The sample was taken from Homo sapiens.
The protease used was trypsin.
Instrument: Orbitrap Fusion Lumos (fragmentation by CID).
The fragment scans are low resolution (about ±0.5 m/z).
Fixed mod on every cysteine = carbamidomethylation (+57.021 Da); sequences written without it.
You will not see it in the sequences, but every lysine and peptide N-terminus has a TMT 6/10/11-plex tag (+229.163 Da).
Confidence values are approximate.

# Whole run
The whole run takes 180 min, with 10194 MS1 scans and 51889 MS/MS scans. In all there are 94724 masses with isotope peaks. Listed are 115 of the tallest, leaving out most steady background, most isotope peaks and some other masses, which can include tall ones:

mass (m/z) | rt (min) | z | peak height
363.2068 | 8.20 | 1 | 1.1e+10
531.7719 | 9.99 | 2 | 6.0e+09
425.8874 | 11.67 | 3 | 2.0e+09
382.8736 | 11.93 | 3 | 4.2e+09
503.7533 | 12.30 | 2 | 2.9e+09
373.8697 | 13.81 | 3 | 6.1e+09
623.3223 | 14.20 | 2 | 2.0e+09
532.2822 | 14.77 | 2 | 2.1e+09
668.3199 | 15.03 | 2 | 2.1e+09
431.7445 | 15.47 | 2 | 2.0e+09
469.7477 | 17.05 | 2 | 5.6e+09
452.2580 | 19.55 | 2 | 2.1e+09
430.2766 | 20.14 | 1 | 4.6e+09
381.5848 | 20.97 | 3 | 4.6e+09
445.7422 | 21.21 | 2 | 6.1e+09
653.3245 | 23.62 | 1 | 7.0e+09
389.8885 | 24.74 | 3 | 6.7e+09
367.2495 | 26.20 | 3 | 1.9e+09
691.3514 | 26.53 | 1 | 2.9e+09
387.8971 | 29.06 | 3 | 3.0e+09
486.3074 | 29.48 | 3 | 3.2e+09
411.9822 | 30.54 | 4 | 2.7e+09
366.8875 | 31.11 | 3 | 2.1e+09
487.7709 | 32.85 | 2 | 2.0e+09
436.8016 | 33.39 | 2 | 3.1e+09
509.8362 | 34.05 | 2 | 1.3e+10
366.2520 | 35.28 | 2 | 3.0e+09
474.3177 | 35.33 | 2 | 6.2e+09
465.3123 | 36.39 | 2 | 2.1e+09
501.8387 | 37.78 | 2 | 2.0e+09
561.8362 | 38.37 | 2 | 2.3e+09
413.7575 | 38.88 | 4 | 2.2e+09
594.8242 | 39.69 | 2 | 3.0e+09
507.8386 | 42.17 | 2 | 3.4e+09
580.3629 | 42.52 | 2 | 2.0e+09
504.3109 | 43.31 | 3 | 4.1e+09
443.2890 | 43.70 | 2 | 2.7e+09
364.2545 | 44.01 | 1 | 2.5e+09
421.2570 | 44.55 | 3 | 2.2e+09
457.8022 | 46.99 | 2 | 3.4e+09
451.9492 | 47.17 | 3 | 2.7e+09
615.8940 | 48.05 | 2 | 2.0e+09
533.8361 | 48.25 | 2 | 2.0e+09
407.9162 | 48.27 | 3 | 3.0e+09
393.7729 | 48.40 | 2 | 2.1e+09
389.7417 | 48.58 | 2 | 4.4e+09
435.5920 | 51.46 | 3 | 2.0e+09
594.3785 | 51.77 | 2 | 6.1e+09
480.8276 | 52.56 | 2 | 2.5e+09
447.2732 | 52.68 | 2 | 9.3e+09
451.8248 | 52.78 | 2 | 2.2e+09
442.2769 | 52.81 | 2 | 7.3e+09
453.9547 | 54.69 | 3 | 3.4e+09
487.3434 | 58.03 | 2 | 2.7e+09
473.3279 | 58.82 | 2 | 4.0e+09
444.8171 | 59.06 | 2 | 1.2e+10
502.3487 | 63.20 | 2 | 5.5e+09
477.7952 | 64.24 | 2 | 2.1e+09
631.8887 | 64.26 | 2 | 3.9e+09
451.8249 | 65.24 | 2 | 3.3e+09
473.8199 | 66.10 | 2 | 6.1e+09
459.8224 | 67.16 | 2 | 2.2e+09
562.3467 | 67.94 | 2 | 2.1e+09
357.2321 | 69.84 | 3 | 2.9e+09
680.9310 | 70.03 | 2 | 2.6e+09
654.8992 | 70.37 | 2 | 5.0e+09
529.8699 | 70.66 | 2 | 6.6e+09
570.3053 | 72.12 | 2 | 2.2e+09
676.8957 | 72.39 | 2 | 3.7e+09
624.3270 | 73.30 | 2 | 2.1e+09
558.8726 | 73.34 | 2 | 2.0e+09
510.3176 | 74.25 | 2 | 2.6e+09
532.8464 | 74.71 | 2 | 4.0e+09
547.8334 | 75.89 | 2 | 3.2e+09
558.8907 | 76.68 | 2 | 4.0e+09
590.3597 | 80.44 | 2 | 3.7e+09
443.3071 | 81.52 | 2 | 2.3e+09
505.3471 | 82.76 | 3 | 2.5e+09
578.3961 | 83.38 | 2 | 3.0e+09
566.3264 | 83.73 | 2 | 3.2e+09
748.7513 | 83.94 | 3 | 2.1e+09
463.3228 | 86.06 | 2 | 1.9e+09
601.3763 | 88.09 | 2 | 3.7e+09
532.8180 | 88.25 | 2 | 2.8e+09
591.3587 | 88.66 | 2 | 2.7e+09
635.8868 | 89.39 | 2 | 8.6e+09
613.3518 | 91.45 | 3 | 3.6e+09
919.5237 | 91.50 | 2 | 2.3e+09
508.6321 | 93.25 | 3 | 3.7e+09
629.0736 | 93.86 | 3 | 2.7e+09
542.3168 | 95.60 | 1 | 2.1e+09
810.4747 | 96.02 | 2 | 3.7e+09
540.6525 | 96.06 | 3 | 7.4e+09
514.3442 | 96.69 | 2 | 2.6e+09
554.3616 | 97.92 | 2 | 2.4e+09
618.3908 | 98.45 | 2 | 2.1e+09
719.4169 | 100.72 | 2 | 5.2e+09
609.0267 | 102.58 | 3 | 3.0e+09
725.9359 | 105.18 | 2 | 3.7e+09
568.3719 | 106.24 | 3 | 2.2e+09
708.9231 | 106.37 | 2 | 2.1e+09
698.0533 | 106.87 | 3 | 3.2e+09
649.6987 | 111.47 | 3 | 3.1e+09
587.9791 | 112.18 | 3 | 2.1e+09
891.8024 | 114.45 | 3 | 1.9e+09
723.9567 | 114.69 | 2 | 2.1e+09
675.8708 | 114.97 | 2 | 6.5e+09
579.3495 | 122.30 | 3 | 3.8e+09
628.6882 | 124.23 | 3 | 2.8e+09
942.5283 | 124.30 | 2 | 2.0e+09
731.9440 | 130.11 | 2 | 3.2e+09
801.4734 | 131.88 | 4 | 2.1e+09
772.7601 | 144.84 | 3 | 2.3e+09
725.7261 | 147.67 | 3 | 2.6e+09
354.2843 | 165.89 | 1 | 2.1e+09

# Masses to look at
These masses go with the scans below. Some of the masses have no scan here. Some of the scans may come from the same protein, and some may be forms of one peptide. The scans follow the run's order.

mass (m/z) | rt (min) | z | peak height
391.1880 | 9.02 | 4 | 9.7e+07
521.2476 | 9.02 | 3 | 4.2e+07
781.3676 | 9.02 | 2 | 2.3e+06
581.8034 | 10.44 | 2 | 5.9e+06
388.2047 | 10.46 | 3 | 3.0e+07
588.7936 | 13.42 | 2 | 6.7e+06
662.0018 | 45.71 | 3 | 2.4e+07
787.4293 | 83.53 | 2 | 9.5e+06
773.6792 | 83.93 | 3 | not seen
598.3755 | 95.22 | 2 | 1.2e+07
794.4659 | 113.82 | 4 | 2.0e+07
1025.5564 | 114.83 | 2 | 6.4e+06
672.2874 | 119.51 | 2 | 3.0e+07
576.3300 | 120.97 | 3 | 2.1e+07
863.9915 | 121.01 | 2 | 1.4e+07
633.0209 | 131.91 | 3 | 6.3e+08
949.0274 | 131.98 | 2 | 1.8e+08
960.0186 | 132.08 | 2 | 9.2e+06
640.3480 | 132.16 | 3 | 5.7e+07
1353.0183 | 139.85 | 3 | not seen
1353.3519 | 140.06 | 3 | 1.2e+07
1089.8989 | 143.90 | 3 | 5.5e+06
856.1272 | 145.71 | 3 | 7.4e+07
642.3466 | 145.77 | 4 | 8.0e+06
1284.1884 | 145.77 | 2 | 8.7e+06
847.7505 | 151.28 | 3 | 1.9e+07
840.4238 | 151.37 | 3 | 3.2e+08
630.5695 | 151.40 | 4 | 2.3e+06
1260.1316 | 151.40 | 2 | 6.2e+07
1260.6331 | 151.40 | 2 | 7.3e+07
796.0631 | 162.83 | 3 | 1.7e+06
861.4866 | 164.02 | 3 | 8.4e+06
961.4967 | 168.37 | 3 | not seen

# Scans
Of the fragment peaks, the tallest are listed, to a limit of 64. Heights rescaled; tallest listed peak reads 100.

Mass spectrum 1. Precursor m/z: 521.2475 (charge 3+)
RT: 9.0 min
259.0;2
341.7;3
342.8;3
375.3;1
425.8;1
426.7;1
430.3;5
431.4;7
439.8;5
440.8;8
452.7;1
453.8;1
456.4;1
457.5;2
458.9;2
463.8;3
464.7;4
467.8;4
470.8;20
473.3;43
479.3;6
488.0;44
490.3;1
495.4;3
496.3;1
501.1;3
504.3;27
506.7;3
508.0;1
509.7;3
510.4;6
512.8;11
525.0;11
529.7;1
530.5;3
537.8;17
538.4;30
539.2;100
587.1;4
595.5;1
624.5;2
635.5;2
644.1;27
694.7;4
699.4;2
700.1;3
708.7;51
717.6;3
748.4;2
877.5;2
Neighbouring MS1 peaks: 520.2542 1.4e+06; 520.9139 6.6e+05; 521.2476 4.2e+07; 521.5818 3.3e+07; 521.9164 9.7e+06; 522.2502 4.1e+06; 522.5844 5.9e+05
What it could be:
  HGDNREHPNEQ, 0.85
  something unlisted, 0.15
Source protein: C-terminal-binding protein 2 (CTBP2, P56545)
Fragment annotation:
539.2: b3
708.7: b10(2+)
538.4: b7(2+)
644.1: b9(2+)

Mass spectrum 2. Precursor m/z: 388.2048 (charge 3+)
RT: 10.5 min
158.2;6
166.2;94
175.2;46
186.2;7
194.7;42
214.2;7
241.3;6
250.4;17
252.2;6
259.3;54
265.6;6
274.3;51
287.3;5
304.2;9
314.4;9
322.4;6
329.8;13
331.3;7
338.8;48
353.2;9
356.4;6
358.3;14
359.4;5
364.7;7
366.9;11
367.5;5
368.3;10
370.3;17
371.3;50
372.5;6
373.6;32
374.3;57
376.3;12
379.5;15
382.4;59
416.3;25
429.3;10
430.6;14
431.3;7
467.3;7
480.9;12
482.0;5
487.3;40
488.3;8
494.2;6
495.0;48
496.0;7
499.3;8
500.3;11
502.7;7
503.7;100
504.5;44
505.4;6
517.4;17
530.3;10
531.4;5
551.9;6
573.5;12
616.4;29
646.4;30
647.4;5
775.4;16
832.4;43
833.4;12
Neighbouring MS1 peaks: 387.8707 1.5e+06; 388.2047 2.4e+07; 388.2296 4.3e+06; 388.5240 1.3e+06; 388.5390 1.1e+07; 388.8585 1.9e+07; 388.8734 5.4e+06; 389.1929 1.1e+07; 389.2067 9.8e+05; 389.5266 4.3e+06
What it could be:
  GETEEGRR, 0.99
Source protein: Casein kinase I isoform gamma-2 (CSNK1G2, P78368)
Fragment annotation:
166.2: y2(2+)
382.4: precursor-H2O(3+)
374.3: y6(2+)
259.3: a1 or y4(2+)
495.0: b7(2+)
175.2: y1
832.4: b6
194.7: y3(2+)
646.4: y5 or b4
416.3: b2
517.4: y4 or b3
370.3: y3-H2O
775.4: b5
379.5: b5-H2O(2+)
833.4: b6+i
500.3: y4-NH3 or b3-NH3
331.3: y2
158.2: y1-NH3
287.3: b1

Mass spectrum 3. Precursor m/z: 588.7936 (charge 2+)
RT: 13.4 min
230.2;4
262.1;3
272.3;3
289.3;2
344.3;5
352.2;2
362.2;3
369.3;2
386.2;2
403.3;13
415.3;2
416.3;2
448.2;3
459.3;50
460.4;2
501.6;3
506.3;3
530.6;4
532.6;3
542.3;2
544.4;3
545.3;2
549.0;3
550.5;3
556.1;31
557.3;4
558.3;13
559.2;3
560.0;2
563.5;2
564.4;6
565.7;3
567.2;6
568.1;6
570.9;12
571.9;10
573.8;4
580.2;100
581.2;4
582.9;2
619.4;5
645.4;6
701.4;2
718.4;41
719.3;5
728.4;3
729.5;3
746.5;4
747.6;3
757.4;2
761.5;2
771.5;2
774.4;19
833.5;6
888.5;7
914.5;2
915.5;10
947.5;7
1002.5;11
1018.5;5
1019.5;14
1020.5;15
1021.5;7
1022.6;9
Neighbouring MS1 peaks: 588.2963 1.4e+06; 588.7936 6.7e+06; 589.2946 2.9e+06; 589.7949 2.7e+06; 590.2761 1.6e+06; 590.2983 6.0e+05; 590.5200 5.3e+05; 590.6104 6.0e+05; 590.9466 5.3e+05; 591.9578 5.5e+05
What it could be:
  NDVSENNR, 0.99
Source protein: M-phase phosphoprotein 8 (MPHOSPH8, Q99549)
Fragment annotation:
580.2: precursor-H2O(2+)
459.3: b2
718.4: y6
774.4: b5
403.3: y3
558.3: b3
1002.5: b7
888.5: b6
645.4: b4
833.5: y7
619.4: y5
344.3: b1
719.3: y6+i
746.5: a5
559.2: b3+i
272.3: y2-NH3
460.4: b2+i
757.4: b5-NH3
386.2: y3-NH3
701.4: y6-NH3
289.3: y2

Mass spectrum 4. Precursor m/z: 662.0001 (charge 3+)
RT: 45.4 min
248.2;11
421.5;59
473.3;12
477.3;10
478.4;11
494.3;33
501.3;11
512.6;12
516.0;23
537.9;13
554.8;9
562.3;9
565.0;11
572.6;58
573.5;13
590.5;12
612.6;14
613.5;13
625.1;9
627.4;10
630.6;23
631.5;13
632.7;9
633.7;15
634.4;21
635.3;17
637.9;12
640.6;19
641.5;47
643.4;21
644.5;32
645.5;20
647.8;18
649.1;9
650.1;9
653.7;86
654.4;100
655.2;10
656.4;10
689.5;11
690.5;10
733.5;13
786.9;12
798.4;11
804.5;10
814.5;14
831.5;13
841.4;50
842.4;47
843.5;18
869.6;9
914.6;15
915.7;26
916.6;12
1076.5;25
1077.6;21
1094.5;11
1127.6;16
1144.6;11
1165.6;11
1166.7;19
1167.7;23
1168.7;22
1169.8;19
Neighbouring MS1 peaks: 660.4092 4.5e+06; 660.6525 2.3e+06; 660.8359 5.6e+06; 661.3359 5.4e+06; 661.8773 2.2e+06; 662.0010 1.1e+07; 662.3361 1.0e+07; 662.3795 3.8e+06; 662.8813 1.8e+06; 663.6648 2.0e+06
What it could be: none found

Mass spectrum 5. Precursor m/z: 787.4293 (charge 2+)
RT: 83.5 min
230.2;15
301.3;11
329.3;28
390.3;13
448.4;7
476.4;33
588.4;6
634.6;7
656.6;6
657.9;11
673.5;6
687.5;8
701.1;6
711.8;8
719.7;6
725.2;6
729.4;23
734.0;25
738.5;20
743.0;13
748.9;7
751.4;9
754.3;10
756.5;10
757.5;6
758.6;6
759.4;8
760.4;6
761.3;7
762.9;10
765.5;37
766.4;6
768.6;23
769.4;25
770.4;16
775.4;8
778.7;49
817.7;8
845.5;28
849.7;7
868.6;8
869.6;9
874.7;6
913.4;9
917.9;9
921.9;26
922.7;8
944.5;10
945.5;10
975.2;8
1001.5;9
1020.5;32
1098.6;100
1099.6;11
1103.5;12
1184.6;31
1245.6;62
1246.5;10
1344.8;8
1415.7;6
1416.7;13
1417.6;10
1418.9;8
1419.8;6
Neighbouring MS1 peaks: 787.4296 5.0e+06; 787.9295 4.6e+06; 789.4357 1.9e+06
What it could be:
  VFPNSAPLEGGTR, 0.99
Source protein: Hepatocyte growth factor receptor (MET, P08581)
Fragment annotation:
1098.6: y11
1245.6: y12
778.7: precursor-H2O(2+)
476.4: b2
1184.6: b9
329.3: b1
845.5: b6
729.4: y7
390.3: y4
301.3: a1
1099.6: y11+i
1246.5: y12+i
756.5: b5-H2O
869.6: y9-H2O
1001.5: y10
687.5: b4
448.4: a2

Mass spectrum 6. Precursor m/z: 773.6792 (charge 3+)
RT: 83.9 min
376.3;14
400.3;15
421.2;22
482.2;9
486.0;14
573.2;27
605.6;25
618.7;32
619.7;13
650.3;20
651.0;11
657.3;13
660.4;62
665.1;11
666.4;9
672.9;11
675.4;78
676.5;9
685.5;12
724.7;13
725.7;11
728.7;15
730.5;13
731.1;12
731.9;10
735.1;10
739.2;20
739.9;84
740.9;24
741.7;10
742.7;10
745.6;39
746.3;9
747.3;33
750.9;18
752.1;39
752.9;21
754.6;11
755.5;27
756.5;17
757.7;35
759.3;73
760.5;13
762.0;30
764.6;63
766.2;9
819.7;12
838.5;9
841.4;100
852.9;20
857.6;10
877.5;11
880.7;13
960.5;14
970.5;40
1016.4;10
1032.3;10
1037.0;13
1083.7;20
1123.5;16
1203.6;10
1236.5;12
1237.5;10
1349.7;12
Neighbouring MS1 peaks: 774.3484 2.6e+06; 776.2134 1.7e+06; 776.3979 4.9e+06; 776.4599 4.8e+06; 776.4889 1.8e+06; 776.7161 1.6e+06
What it could be:
  CEDVDDCILEPSPCPQR, 0.90
Source protein: Thrombomodulin (THBD, P07204)
Fragment annotation:
841.4: y7
739.9: b10(2+)
675.4: b9(2+)
970.5: y8
618.7: b8(2+)
1083.7: y9
1123.5: b7
400.3: y3
960.5: b14(2+)
486.0: y8(2+)
880.7: b13(2+)
657.3: y5
1349.7: b9
731.1: b10-H2O(2+)
1236.5: b8
1237.5: b8+i

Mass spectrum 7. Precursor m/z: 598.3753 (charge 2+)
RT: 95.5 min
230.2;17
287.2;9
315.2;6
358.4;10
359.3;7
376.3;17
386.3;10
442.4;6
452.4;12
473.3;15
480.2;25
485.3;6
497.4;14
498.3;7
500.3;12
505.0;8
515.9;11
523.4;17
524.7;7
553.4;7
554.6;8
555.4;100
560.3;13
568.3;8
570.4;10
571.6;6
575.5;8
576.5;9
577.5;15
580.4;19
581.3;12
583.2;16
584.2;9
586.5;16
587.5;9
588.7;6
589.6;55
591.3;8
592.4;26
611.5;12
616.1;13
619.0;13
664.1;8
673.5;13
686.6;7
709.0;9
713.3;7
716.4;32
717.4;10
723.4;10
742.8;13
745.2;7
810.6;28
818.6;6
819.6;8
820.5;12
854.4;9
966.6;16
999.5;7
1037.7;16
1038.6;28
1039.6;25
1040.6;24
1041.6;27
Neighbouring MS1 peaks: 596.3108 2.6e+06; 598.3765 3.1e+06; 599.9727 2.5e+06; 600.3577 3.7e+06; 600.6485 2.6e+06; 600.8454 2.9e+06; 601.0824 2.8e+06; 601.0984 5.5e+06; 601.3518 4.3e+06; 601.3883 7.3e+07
What it could be:
  GVSSLFK, 0.99
Source protein: Guanylate-binding protein 6 (GBP6, Q6ZN66)
Fragment annotation:
589.6: precursor-H2O(2+)
810.6: y5
376.3: y1
523.4: y2
473.3: b3
560.3: b4
673.5: b5
820.5: b6
358.4: a2 or y1-H2O
723.4: y4
386.3: b2
287.2: b1

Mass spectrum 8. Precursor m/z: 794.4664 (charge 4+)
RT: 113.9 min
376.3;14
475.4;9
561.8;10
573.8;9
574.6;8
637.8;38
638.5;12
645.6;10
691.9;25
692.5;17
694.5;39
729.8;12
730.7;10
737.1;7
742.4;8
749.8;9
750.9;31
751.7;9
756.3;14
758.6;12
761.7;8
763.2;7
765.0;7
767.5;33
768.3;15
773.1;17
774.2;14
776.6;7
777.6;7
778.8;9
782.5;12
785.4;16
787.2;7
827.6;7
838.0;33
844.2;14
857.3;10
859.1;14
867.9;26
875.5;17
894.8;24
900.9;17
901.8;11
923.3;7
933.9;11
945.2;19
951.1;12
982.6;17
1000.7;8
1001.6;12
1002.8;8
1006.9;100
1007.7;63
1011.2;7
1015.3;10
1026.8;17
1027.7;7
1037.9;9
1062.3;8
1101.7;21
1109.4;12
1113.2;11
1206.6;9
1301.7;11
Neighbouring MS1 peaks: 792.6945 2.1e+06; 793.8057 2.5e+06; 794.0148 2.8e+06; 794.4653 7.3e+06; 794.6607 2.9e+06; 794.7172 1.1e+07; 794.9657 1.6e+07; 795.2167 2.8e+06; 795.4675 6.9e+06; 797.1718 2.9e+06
What it could be:
  IEKEGMQLISEKPETEAVVK, 0.99
Source protein: Spectrin beta chain, non-erythrocytic 1 (SPTBN1, Q01082)
Fragment annotation:
694.5: b8(2+)
637.8: b7(2+)
838.0: y11(2+)
767.5: b14(3+)
750.9: b9(2+)
894.8: y12(2+)
1101.7: y8
945.2: y19(3+)
875.5: y6
859.1: b11(2+)
376.3: y1
1109.4: y16(2+)
951.1: y13(2+)
1301.7: b17(2+)
1015.3: y14(2+)
645.6: y4
573.8: b6(2+)
475.4: y2
1037.9: b12(2+)
574.6: y3

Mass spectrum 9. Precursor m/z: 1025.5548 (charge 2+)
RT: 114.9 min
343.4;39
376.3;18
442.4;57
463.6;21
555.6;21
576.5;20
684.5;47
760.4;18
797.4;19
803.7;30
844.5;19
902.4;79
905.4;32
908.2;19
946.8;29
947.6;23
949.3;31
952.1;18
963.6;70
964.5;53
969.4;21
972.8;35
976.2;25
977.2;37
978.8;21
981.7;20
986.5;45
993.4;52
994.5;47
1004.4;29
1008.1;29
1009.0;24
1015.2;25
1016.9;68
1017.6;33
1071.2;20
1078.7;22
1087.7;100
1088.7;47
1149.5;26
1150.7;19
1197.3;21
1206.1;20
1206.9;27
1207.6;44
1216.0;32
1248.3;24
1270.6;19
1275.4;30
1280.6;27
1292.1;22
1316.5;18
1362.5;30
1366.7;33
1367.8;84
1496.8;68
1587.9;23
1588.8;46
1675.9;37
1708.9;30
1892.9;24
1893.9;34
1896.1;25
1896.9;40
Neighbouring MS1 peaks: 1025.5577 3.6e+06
What it could be:
  LVIECGADCNILSK, 0.99
Source protein: M-phase phosphoprotein 8 (MPHOSPH8, Q99549)
Fragment annotation:
1087.7: b8
963.6: y6
1016.9: precursor-H2O(2+)
442.4: b2
964.5: y6+i
1088.7: b8+i
684.5: b4
343.4: b1
1366.7: y10
803.7: y5
1206.9: y9
1587.9: b12
1078.7: y7
463.6: y2
555.6: b3
576.5: y3
844.5: b5
376.3: y1

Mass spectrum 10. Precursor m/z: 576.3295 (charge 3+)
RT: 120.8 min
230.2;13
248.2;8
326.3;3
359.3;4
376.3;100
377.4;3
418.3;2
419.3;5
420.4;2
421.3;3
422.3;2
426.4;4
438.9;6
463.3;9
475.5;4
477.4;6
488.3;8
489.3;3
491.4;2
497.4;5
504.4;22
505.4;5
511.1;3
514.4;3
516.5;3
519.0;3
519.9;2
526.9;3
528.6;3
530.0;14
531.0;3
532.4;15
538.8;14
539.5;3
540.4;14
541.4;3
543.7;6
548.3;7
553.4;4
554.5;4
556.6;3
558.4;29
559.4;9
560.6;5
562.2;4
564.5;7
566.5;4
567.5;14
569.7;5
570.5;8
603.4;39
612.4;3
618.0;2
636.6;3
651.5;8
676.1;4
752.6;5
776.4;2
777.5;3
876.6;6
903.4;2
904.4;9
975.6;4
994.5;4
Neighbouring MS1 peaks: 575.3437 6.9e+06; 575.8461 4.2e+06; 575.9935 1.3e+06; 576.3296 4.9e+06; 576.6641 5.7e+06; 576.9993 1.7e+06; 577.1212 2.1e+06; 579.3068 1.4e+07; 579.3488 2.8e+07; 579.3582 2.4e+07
What it could be:
  DFDVAVVTFQK, 0.99
Source protein: Protein mono-ADP-ribosyltransferase PARP14 (PARP14, Q460N5)
Fragment annotation:
376.3: y1
603.4: b9-H2O(2+)
504.4: y2
538.8: b8(2+)
530.0: b8-H2O(2+)
488.3: b7(2+)
651.5: y3
876.6: b6
505.4: y2+i
752.6: y4
975.6: b7
426.4: y5(2+)
377.4: y1+i
777.5: b5

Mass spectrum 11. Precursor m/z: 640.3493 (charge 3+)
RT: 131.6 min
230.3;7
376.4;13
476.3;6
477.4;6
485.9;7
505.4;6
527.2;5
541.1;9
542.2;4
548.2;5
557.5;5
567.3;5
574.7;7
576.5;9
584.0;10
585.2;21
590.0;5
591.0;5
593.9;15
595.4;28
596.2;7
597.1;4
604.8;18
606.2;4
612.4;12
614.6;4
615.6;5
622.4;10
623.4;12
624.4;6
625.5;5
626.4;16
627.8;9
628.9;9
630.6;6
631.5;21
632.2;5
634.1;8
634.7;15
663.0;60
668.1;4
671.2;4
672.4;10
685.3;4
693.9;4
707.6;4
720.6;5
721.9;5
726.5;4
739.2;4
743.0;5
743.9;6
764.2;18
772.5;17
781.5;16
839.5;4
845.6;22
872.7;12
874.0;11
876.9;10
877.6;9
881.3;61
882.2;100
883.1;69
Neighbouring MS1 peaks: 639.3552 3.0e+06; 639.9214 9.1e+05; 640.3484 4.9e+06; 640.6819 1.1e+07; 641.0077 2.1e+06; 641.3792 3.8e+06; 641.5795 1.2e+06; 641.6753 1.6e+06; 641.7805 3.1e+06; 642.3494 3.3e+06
What it could be:
  YSDMIVAAIQAEK with a sodium ion in place of a proton (+21.982 Da) (unlocalised), 0.90
Source protein: Histone H1.0 (H1-0, P07305)
Fragment annotation:
663.0: y10(2+)
595.4: b3
764.2: y12(2+)
772.5: b12(2+)
634.7: precursor-H2O(3+)
376.4: y1
541.1: y8(2+) or b8(2+)
596.2: b3+i
505.4: b7(2+)
567.3: a3
527.2: y2
720.6: y11(2+)

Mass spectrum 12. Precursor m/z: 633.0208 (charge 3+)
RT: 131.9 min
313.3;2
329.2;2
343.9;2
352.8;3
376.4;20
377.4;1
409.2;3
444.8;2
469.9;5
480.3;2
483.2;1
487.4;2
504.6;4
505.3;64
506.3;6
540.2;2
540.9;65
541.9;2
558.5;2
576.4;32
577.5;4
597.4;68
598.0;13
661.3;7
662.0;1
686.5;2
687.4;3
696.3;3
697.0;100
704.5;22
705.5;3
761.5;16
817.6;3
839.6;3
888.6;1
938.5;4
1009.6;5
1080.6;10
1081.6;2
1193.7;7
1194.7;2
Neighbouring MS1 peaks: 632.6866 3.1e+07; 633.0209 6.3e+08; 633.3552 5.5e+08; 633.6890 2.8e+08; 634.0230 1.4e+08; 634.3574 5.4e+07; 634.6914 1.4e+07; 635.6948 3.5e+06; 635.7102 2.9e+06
Against scan 11, this peptide measures about 21.99 Da lighter. The peaks in common include scan 11's y1. Shifted by that mass, divided by the ion's charge: that scan's b12(2+) to 761.5, y2 to 505.3.
What it could be:
  YSDMIVAAIQAEK, 0.99
Source protein: Histone H1.0 (H1-0, P07305)
Fragment annotation:
697.0: b11(2+)
597.4: b9(2+)
540.9: b8(2+)
505.3: y2
576.4: y3
704.5: y4
376.4: y1
761.5: b12(2+)
1080.6: b8
661.3: b10(2+)
1193.7: b9
506.3: y2+i
469.9: b6(2+)
1009.6: b7
577.5: y3+i
938.5: b6
687.4: y4-NH3
705.5: y4+i
352.8: y4(2+)
409.2: y5(2+)
817.6: y5
839.6: b5
487.4: y2-H2O
686.5: y4-H2O
1081.6: b8+i
1194.7: b9+i
480.3: b2
377.4: y1+i
888.6: y6

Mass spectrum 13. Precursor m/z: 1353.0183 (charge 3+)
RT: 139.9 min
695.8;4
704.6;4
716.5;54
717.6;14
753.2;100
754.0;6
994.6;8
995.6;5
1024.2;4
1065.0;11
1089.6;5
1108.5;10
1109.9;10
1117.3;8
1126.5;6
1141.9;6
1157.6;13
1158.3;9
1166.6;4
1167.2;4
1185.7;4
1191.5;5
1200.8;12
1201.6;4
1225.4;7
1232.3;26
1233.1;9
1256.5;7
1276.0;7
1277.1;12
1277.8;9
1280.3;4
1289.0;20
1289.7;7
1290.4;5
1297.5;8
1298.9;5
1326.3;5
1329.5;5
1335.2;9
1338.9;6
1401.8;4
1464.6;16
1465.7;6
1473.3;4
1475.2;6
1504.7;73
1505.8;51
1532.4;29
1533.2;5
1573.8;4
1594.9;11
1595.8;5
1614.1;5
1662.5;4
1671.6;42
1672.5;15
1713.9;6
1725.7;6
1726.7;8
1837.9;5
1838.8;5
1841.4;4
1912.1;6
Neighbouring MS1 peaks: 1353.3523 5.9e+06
What it could be:
  YCVRPNSGIIDPGSTVTVSVMLQPFDYDPNEK, 0.90
Source protein: Vesicle-associated membrane protein-associated protein A (VAPA, Q9P0L0)
Fragment annotation:
753.2: b11(2+)
1504.7: b11
716.5: y4
1505.8: b11+i
1671.6: b28(2+)
1532.4: b26(2+)
1232.3: b21(2+)
1289.0: b22(2+)
1464.6: y10-NH3
717.6: y4+i
1157.6: b20-H2O(2+)
1277.1: y21(2+)
1594.9: y11
1109.9: y7
994.6: y6
1117.3: b19(2+)
1256.5: y8
1465.7: y10-NH3+i
1912.1: y14
1614.1: b27(2+)
995.6: y6+i
1595.8: y11+i
1089.6: b7-NH3
1024.2: b17(2+)

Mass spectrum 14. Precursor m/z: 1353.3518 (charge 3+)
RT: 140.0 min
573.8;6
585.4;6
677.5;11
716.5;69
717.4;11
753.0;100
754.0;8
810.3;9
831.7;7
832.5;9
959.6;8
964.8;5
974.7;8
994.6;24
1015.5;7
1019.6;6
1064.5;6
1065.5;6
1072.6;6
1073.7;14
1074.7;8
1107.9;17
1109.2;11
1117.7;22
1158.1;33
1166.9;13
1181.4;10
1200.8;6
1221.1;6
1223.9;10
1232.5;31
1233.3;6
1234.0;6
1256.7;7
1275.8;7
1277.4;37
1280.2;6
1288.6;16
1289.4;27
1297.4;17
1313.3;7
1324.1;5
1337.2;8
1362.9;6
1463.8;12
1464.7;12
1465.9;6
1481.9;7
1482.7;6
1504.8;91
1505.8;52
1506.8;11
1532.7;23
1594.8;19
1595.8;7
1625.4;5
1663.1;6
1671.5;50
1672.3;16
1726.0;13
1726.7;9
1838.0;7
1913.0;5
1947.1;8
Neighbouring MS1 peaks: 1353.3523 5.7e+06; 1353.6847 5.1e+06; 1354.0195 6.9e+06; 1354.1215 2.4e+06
What it could be:
  YCVRPNSGIIDPGSTVTVSVMLQPFDYDPNEK at M+1, 0.85
  something unlisted, 0.15
Source protein: Vesicle-associated membrane protein-associated protein A (VAPA, Q9P0L0)
Fragment annotation:
753.0: b11(2+)
1504.8: b11
716.5: y4
1505.8: b11+i
1671.5: b28(2+)
1277.4: y21(2+)
1158.1: b20-H2O(2+) or b20-NH3(2+)
1232.5: b21(2+)
994.6: y6
1532.7: b26(2+)
1594.8: y11
1288.6: b22(2+)
1073.7: b18(2+)
1726.0: y12
1166.9: b20(2+)
1463.8: y10-H2O
1464.7: y10-H2O+i
717.4: y4+i
677.5: y9(2+)
1595.8: y11+i
1481.9: y10
1256.7: y8
1482.7: y10+i
1019.6: b6
1625.4: y28(2+)

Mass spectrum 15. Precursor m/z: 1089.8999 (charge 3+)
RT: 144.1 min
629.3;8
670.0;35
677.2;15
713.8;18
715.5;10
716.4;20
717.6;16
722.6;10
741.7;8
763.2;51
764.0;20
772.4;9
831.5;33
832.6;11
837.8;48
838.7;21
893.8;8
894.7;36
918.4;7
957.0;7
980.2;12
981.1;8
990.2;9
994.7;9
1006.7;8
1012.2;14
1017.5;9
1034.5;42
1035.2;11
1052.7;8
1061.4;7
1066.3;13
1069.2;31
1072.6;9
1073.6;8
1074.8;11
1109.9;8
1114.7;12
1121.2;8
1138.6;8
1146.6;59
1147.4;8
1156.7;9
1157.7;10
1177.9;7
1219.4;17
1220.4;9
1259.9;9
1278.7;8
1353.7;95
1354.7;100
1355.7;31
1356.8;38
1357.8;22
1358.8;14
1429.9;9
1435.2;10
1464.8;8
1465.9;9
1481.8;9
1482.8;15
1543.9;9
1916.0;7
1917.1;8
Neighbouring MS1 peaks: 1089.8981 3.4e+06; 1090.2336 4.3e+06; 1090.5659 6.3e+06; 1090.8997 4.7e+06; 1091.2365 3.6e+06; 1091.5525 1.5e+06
Against scan 13, this peptide measures about 789.36 Da lighter. Shared peaks include that scan's y4 and y6. Moved by the same mass, divided by the ion's charge: that scan's b11 to 715.5 (b5 here), b19(2+) to 722.6 (b13(2+) here), b21(2+) to 837.8 (b15(2+) here), b27(2+) to 1219.4 (b21(2+) here).
What it could be:
  SGIIDPGSTVTVSVMLQPFDYDPNEK, 0.90
Source protein: Vesicle-associated membrane protein-associated protein A (VAPA, Q9P0L0)
Fragment annotation:
1354.7: y9+i
1353.7: y9
763.2: b14-H2O(2+)
837.8: b15(2+)
1356.8: b12
831.5: y5
1357.8: b12+i
716.4: y4
1219.4: b21(2+)
832.6: y5+i
715.5: b5
722.6: b13(2+)
1481.8: y10
1156.7: b10 or y18(2+)
994.7: y6
772.4: b14(2+)
1465.9: y10-NH3+i
1138.6: b10-H2O
741.7: y10(2+)
1464.8: y10-NH3

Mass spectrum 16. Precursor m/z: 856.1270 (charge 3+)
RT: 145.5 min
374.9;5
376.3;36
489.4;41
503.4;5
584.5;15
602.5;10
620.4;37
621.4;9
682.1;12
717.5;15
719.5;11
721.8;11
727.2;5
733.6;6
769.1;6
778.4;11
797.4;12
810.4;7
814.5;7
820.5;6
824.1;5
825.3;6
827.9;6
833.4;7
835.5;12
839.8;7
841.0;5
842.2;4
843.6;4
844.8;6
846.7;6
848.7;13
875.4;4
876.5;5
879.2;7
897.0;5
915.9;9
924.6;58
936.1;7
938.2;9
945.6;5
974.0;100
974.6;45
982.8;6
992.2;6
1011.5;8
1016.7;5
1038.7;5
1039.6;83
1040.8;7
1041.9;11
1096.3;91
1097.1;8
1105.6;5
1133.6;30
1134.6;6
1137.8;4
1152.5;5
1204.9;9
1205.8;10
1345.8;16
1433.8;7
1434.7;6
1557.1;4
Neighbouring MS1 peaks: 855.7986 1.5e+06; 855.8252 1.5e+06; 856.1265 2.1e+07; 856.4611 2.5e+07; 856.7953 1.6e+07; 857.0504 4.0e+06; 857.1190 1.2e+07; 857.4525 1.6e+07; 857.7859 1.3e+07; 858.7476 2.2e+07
What it could be:
  LLQPEYCPDPLYEVMLK, 0.99
Source protein: Hepatocyte growth factor receptor (MET, P08581)
Fragment annotation:
974.0: b14(2+)
1096.3: b16(2+)
1039.6: b15(2+)
924.6: b13(2+)
489.4: y2
620.4: y3
376.3: y1
1133.6: b7
1345.8: b9
584.5: b3
717.5: y10(2+)
848.7: y5
797.4: y11(2+)
778.4: b11(2+)
719.5: y4
721.8: b10(2+)
602.5: y8-H2O(2+) or y3-H2O
621.4: y3+i
1011.5: y6
879.2: y12(2+)
1433.8: y10
1434.7: y10+i
1134.6: b7+i
992.2: y14(2+)
1105.6: a7
945.6: a6

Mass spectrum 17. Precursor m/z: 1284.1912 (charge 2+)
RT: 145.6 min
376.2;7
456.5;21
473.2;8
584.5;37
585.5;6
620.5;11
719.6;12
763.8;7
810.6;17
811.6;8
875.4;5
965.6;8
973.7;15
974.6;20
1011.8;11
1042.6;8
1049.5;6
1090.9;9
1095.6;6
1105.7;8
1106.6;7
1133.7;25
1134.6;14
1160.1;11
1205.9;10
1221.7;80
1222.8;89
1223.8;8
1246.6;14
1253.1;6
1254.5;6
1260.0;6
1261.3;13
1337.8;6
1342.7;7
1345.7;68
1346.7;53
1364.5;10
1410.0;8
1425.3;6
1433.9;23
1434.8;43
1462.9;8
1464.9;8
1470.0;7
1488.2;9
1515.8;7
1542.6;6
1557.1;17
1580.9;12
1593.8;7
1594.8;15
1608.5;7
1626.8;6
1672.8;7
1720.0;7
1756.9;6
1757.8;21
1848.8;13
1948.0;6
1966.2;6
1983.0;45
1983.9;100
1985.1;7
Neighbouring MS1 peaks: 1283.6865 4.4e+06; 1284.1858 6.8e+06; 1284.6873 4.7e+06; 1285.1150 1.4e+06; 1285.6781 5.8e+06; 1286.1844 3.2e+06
Against scan 16, this peptide measures about 1.01 Da heavier. Shared peaks include scan 16's y1, y3, y4, y6 and y10.
What it could be:
  LLQ[+0.9840]PEYCPDPLYEVMLK, 0.50
  LLQPEYCPDPLYEVMLK at M+1, 0.40
A deamidated peptide is hard to tell from a heavier isotope of the unmodified one.
Source protein: Hepatocyte growth factor receptor (MET, P08581)
Fragment annotation for the first candidate:
1221.7: y8
1983.0: y14
1433.9: y10
456.5: b2
974.6: b6
1557.1: b11
1848.8: b13
719.6: y4
1011.8: y6
620.5: y3
1720.0: b12
1593.8: y11
376.2: y1
1756.9: y12
1948.0: b14
1966.2: y14-NH3

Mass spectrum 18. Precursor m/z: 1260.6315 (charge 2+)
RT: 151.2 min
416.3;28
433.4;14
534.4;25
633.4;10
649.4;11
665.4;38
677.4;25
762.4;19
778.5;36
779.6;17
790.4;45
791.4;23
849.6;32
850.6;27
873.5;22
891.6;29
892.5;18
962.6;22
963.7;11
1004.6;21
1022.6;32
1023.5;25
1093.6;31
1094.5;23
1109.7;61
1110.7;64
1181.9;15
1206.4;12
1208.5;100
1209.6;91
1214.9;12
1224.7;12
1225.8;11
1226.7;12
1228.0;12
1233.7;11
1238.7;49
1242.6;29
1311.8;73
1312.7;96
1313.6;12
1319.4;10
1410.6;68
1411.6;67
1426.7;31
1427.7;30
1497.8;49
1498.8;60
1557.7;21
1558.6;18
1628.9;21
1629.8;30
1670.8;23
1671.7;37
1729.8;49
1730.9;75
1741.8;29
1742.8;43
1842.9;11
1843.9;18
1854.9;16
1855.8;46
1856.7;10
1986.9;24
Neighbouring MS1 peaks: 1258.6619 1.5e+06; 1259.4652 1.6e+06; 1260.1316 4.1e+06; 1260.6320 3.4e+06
What it could be:
  ADCTITMADSDFLALMTGK at M+1, 0.99
Source protein: Sterol carrier protein 2 (SCP2, P22307)
Fragment annotation:
1208.5: b9
1209.6: b9+i
1311.8: y10
1410.6: b11
1411.6: b11+i
1109.7: y8
1729.8: y14
1497.8: y12
790.4: b5
665.4: y4
778.5: y5
849.6: y6
1022.6: b7
1426.7: y11
1093.6: b8
1427.7: y11+i
891.6: b6
1741.8: b14
416.3: b2 or y2-NH3
534.4: y3
1023.5: b7+i
677.4: b4
1094.5: b8+i
1670.8: b13
791.4: b5+i
962.6: y7
873.5: b6-H2O
1557.7: b12
1004.6: b7-H2O
1628.9: y13
762.4: a5
892.5: b6+i
1558.6: b12+i
779.6: y5+i
1854.9: b15
433.4: y2
1224.7: y9
963.7: y7+i
1225.8: y9+i
649.4: a4
1842.9: y15

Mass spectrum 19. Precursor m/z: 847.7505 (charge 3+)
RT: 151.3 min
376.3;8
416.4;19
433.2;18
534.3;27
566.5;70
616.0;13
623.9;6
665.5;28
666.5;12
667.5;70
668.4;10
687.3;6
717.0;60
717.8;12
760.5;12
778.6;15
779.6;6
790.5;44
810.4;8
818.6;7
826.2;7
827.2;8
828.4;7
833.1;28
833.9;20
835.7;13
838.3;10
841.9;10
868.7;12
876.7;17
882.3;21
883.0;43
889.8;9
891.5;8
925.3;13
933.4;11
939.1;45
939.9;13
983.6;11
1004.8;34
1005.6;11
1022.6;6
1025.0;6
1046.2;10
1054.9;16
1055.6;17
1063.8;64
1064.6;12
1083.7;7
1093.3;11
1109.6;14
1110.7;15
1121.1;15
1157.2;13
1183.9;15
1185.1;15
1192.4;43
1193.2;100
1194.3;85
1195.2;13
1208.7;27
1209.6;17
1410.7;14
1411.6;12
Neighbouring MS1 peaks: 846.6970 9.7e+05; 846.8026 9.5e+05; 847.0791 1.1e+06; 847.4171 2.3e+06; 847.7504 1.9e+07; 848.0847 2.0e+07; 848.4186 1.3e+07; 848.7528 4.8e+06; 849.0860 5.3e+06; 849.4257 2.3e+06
What it could be:
  ADCTITMADSDFLALMTGK with a sodium ion in place of a proton (+21.982 Da); the site is not settled, 0.90
Source protein: Sterol carrier protein 2 (SCP2, P22307)
Fragment annotation:
667.5: y10(2+)
1063.8: y17(2+)
717.0: b11(2+)
939.1: b15(2+)
790.5: b12(2+) or b5
1004.8: b16(2+)
665.5: y4
1208.7: b9
534.3: y3
416.4: b2
876.7: y14(2+)
1209.6: b9+i
1121.1: y18(2+)
778.6: y5
1109.6: y8
760.5: y12(2+) or y5-H2O
666.5: y4+i
933.4: y15(2+)
983.6: y16(2+)
1046.2: b17-H2O(2+)
841.9: precursor-H2O(3+)
891.5: b6
376.3: y1
1083.7: b18(2+)
826.2: y13(2+)
623.9: y9(2+)
779.6: y5+i
1022.6: b7

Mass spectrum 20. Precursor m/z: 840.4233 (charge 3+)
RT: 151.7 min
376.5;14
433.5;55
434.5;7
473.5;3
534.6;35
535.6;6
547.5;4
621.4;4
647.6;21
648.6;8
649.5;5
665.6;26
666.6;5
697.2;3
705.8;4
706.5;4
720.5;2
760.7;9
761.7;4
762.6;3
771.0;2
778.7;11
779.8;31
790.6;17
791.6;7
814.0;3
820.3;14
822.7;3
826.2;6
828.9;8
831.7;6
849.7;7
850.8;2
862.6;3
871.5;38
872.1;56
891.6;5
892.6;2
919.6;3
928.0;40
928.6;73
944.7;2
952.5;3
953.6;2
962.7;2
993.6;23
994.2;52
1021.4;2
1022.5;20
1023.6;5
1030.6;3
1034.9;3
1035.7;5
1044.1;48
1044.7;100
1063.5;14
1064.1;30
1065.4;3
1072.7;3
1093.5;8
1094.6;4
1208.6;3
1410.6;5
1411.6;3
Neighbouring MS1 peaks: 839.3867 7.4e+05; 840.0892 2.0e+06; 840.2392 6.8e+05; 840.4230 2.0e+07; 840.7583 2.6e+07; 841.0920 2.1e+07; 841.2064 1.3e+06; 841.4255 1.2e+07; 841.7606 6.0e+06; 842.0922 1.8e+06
Relative to scan 19, the neutral mass is about 21.98 Da lighter. The peaks in common include that scan's b6, b7, b9, y1, y3, y4 and y5. Shifted by that mass, divided by the ion's charge: that scan's b15(2+) to 928.0, b16(2+) to 993.6, b18(2+) to 1072.7.
What it could be:
  ADCTITMADSDFLALMTGK, 0.99
Source protein: Sterol carrier protein 2 (SCP2, P22307)
Fragment annotation:
433.5: y2
1044.1: b17(2+)
928.0: b15(2+)
871.5: b14(2+)
534.6: y3
779.8: b12(2+)
665.6: y4
993.6: b16(2+)
647.6: y4-H2O or y10-H2O(2+)
1022.5: b7
790.6: b5
1063.5: b18-H2O(2+)
376.5: y1
778.7: y5
760.7: y5-H2O
1093.5: b8
434.5: y2+i
791.6: b5+i
849.7: y6
535.6: y3+i
831.7: y6-H2O
666.6: y4+i
891.6: b6
1023.6: b7+i
1094.6: b8+i
1208.6: b9
1072.7: b18(2+)
862.6: b14-H2O(2+)
850.8: y6+i
962.7: y7
892.6: b6+i
944.7: y7-H2O

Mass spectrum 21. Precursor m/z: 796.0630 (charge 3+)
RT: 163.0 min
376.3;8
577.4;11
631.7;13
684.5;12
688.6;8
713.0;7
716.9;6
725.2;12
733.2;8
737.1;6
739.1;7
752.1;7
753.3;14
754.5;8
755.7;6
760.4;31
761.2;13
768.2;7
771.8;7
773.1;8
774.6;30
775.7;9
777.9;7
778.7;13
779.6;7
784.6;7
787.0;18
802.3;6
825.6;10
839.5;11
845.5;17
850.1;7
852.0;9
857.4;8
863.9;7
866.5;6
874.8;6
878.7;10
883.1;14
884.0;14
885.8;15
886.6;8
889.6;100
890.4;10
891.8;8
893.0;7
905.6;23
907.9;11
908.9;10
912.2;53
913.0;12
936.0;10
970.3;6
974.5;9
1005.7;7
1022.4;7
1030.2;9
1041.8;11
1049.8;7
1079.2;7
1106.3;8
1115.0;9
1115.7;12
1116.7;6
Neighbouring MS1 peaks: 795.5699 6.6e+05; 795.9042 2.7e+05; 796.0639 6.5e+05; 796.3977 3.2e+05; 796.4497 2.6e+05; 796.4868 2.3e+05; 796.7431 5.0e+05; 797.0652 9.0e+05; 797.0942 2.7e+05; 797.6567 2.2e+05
What it could be:
  ILLDQVEEAVADFDECIR with a sodium ion in place of a proton (+21.982 Da) (unlocalised), 0.40
  something unlisted, 0.60
Source protein: Mitochondrial import receptor subunit TOM70 (TOMM70, O94826), if the peptide is right
Fragment annotation:
774.6: b12(2+)
905.6: b14(2+)
684.5: b4
839.5: y6
577.4: y4
852.0: y14(2+)
1022.4: y17(2+)

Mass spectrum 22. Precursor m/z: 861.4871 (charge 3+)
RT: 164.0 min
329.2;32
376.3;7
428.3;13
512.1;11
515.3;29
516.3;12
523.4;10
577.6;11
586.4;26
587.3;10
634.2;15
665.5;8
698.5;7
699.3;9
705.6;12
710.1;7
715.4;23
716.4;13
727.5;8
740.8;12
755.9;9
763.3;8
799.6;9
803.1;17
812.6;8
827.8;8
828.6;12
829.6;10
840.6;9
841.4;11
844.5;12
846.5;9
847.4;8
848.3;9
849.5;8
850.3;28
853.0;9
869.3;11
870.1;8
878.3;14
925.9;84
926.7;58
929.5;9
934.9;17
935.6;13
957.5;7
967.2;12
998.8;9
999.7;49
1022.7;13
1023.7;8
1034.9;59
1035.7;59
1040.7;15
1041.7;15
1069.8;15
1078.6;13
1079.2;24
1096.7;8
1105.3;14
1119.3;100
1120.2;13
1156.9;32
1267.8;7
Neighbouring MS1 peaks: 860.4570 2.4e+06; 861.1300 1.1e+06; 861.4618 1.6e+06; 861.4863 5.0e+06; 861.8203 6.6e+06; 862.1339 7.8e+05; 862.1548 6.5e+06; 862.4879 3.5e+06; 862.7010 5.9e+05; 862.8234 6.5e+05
What it could be:
  DVALVLTVLLEEETLEASVGPR, 0.99
Source protein: Torsin-1A-interacting protein 2 (TOR1AIP2, Q8NFQ8)
Fragment annotation:
925.9: b15-H2O(2+)
1034.9: y19(2+) or b17(2+)
329.2: y3
515.3: y5 or b3
586.4: y6
715.4: y7
934.9: b15(2+)
1040.7: b8
878.3: b14(2+)
1022.7: b8-H2O
716.4: y7+i
428.3: y4
1078.6: b18(2+)
828.6: y8
869.3: b14-H2O(2+)
587.3: y6+i
840.6: b6
929.5: y9
812.6: a6 or y15-H2O(2+)
827.8: b13(2+)
727.5: b5
1023.7: b8-H2O+i

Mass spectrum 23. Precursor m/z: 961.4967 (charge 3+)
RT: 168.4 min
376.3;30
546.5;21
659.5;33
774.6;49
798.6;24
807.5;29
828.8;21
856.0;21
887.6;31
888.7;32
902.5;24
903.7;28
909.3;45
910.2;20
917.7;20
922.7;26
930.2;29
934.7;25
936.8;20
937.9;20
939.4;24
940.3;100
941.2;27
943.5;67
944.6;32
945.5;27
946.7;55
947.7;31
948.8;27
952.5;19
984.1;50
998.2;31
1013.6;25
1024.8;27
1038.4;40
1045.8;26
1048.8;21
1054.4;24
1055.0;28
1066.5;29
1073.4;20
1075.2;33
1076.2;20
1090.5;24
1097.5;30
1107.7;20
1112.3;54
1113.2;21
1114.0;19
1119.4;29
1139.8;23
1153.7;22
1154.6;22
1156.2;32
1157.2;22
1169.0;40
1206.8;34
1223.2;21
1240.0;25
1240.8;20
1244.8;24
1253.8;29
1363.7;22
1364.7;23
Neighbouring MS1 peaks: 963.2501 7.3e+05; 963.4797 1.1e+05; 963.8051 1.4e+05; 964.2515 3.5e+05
What it could be:
  NNFSDTGNFGFGIQ[+0.9840]EHIDLGIK, 0.60
  NNFSDTGN[+0.9840]FGFGIQEHIDLGIK, 0.10
  something unlisted, 0.30
Same sequence; the site is what is uncertain.
Source protein: Large ribosomal subunit protein uL5 (RPL11, P62913), if the peptide is right
Fragment annotation for the first candidate:
1112.3: b18(2+)
774.6: y5
1038.4: y17(2+)
1169.0: b19(2+)
659.5: y4
887.6: y6
376.3: y1
807.5: b5
930.2: b15(2+)
1055.0: b17(2+)
1024.8: y7
902.5: y14(2+)
1139.8: y19(2+)
1153.7: y8
546.5: y3

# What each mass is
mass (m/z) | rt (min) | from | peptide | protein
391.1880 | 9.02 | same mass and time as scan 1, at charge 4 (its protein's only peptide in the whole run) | HGDNREHPNEQ | CTBP2 (rests on one peptide)
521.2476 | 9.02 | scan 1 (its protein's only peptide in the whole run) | HGDNREHPNEQ | CTBP2 (rests on one peptide)
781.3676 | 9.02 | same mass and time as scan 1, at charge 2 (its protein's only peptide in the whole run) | HGDNREHPNEQ | CTBP2 (rests on one peptide)
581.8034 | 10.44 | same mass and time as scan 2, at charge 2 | GETEEGRR | CSNK1G2
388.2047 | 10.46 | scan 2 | GETEEGRR | CSNK1G2
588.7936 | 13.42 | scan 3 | NDVSENNR | MPHOSPH8
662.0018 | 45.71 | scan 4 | unknown | -
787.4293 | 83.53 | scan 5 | VFPNSAPLEGGTR | MET
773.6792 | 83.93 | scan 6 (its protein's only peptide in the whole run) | CEDVDDCILEPSPCPQR | THBD (rests on one peptide)
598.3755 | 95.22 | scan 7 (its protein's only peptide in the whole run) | GVSSLFK | GBP6 (rests on one peptide)
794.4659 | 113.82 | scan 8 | IEKEGMQLISEKPETEAVVK | SPTBN1
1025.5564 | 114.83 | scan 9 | LVIECGADCNILSK | MPHOSPH8
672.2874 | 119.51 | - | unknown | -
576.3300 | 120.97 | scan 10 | DFDVAVVTFQK | PARP14
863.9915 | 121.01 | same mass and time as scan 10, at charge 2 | DFDVAVVTFQK | PARP14
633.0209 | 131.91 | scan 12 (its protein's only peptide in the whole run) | YSDMIVAAIQAEK | H1-0 (rests on one peptide)
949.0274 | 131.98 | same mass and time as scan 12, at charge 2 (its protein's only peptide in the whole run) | YSDMIVAAIQAEK | H1-0 (rests on one peptide)
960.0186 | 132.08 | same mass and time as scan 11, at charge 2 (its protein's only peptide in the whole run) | YSDMIVAAIQAEK with a sodium ion in place of a proton (+21.982 Da); the site is not settled | H1-0 (rests on one peptide)
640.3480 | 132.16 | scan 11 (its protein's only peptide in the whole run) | YSDMIVAAIQAEK with a sodium ion in place of a proton (+21.982 Da) (unlocalised) | H1-0 (rests on one peptide)
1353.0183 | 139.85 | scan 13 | YCVRPNSGIIDPGSTVTVSVMLQPFDYDPNEK | VAPA
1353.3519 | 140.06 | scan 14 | YCVRPNSGIIDPGSTVTVSVMLQPFDYDPNEK at M+1 | VAPA
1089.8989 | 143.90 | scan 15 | SGIIDPGSTVTVSVMLQPFDYDPNEK | VAPA
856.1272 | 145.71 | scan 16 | LLQPEYCPDPLYEVMLK | MET
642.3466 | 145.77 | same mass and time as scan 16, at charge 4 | LLQPEYCPDPLYEVMLK | MET
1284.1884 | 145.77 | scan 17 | LLQ[+0.9840]PEYCPDPLYEVMLK (uncertain) | MET
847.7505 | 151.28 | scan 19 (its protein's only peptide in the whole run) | ADCTITMADSDFLALMTGK, carrying a sodium ion in place of a proton (+21.982 Da) at an undetermined site | SCP2 (rests on one peptide)
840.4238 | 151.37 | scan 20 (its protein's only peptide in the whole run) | ADCTITMADSDFLALMTGK | SCP2 (rests on one peptide)
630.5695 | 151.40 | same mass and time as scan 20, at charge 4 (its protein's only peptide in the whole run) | ADCTITMADSDFLALMTGK | SCP2 (rests on one peptide)
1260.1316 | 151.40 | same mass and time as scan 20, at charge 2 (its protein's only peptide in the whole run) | ADCTITMADSDFLALMTGK | SCP2 (rests on one peptide)
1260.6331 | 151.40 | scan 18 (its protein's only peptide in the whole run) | ADCTITMADSDFLALMTGK at M+1 | SCP2 (rests on one peptide)
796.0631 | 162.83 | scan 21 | ILLDQVEEAVADFDECIR and a sodium ion in place of a proton (+21.982 Da), position not fixed by the fragments (only a guess) | TOMM70, if the peptide is right
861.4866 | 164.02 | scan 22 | DVALVLTVLLEEETLEASVGPR | TOR1AIP2
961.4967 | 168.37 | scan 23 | NNFSDTGNFGFGIQ[+0.9840]EHIDLGIK (uncertain) | RPL11, if the peptide is right

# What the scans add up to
- Scans 3 and 9: 2 peptides of M-phase phosphoprotein 8 (MPHOSPH8, Q99549). These scans cover residues 459-466 and 685-698 of its 860 residues.
- Scans 5, 16 and 17: 2 peptides of Hepatocyte growth factor receptor (MET, P08581). These scans cover residues 568-580 and 1302-1318 of its 1390 residues.
- Scans 13, 14 and 15: 2 peptides of Vesicle-associated membrane protein-associated protein A (VAPA, Q9P0L0). These scans cover residues 59-90 of its 249 residues.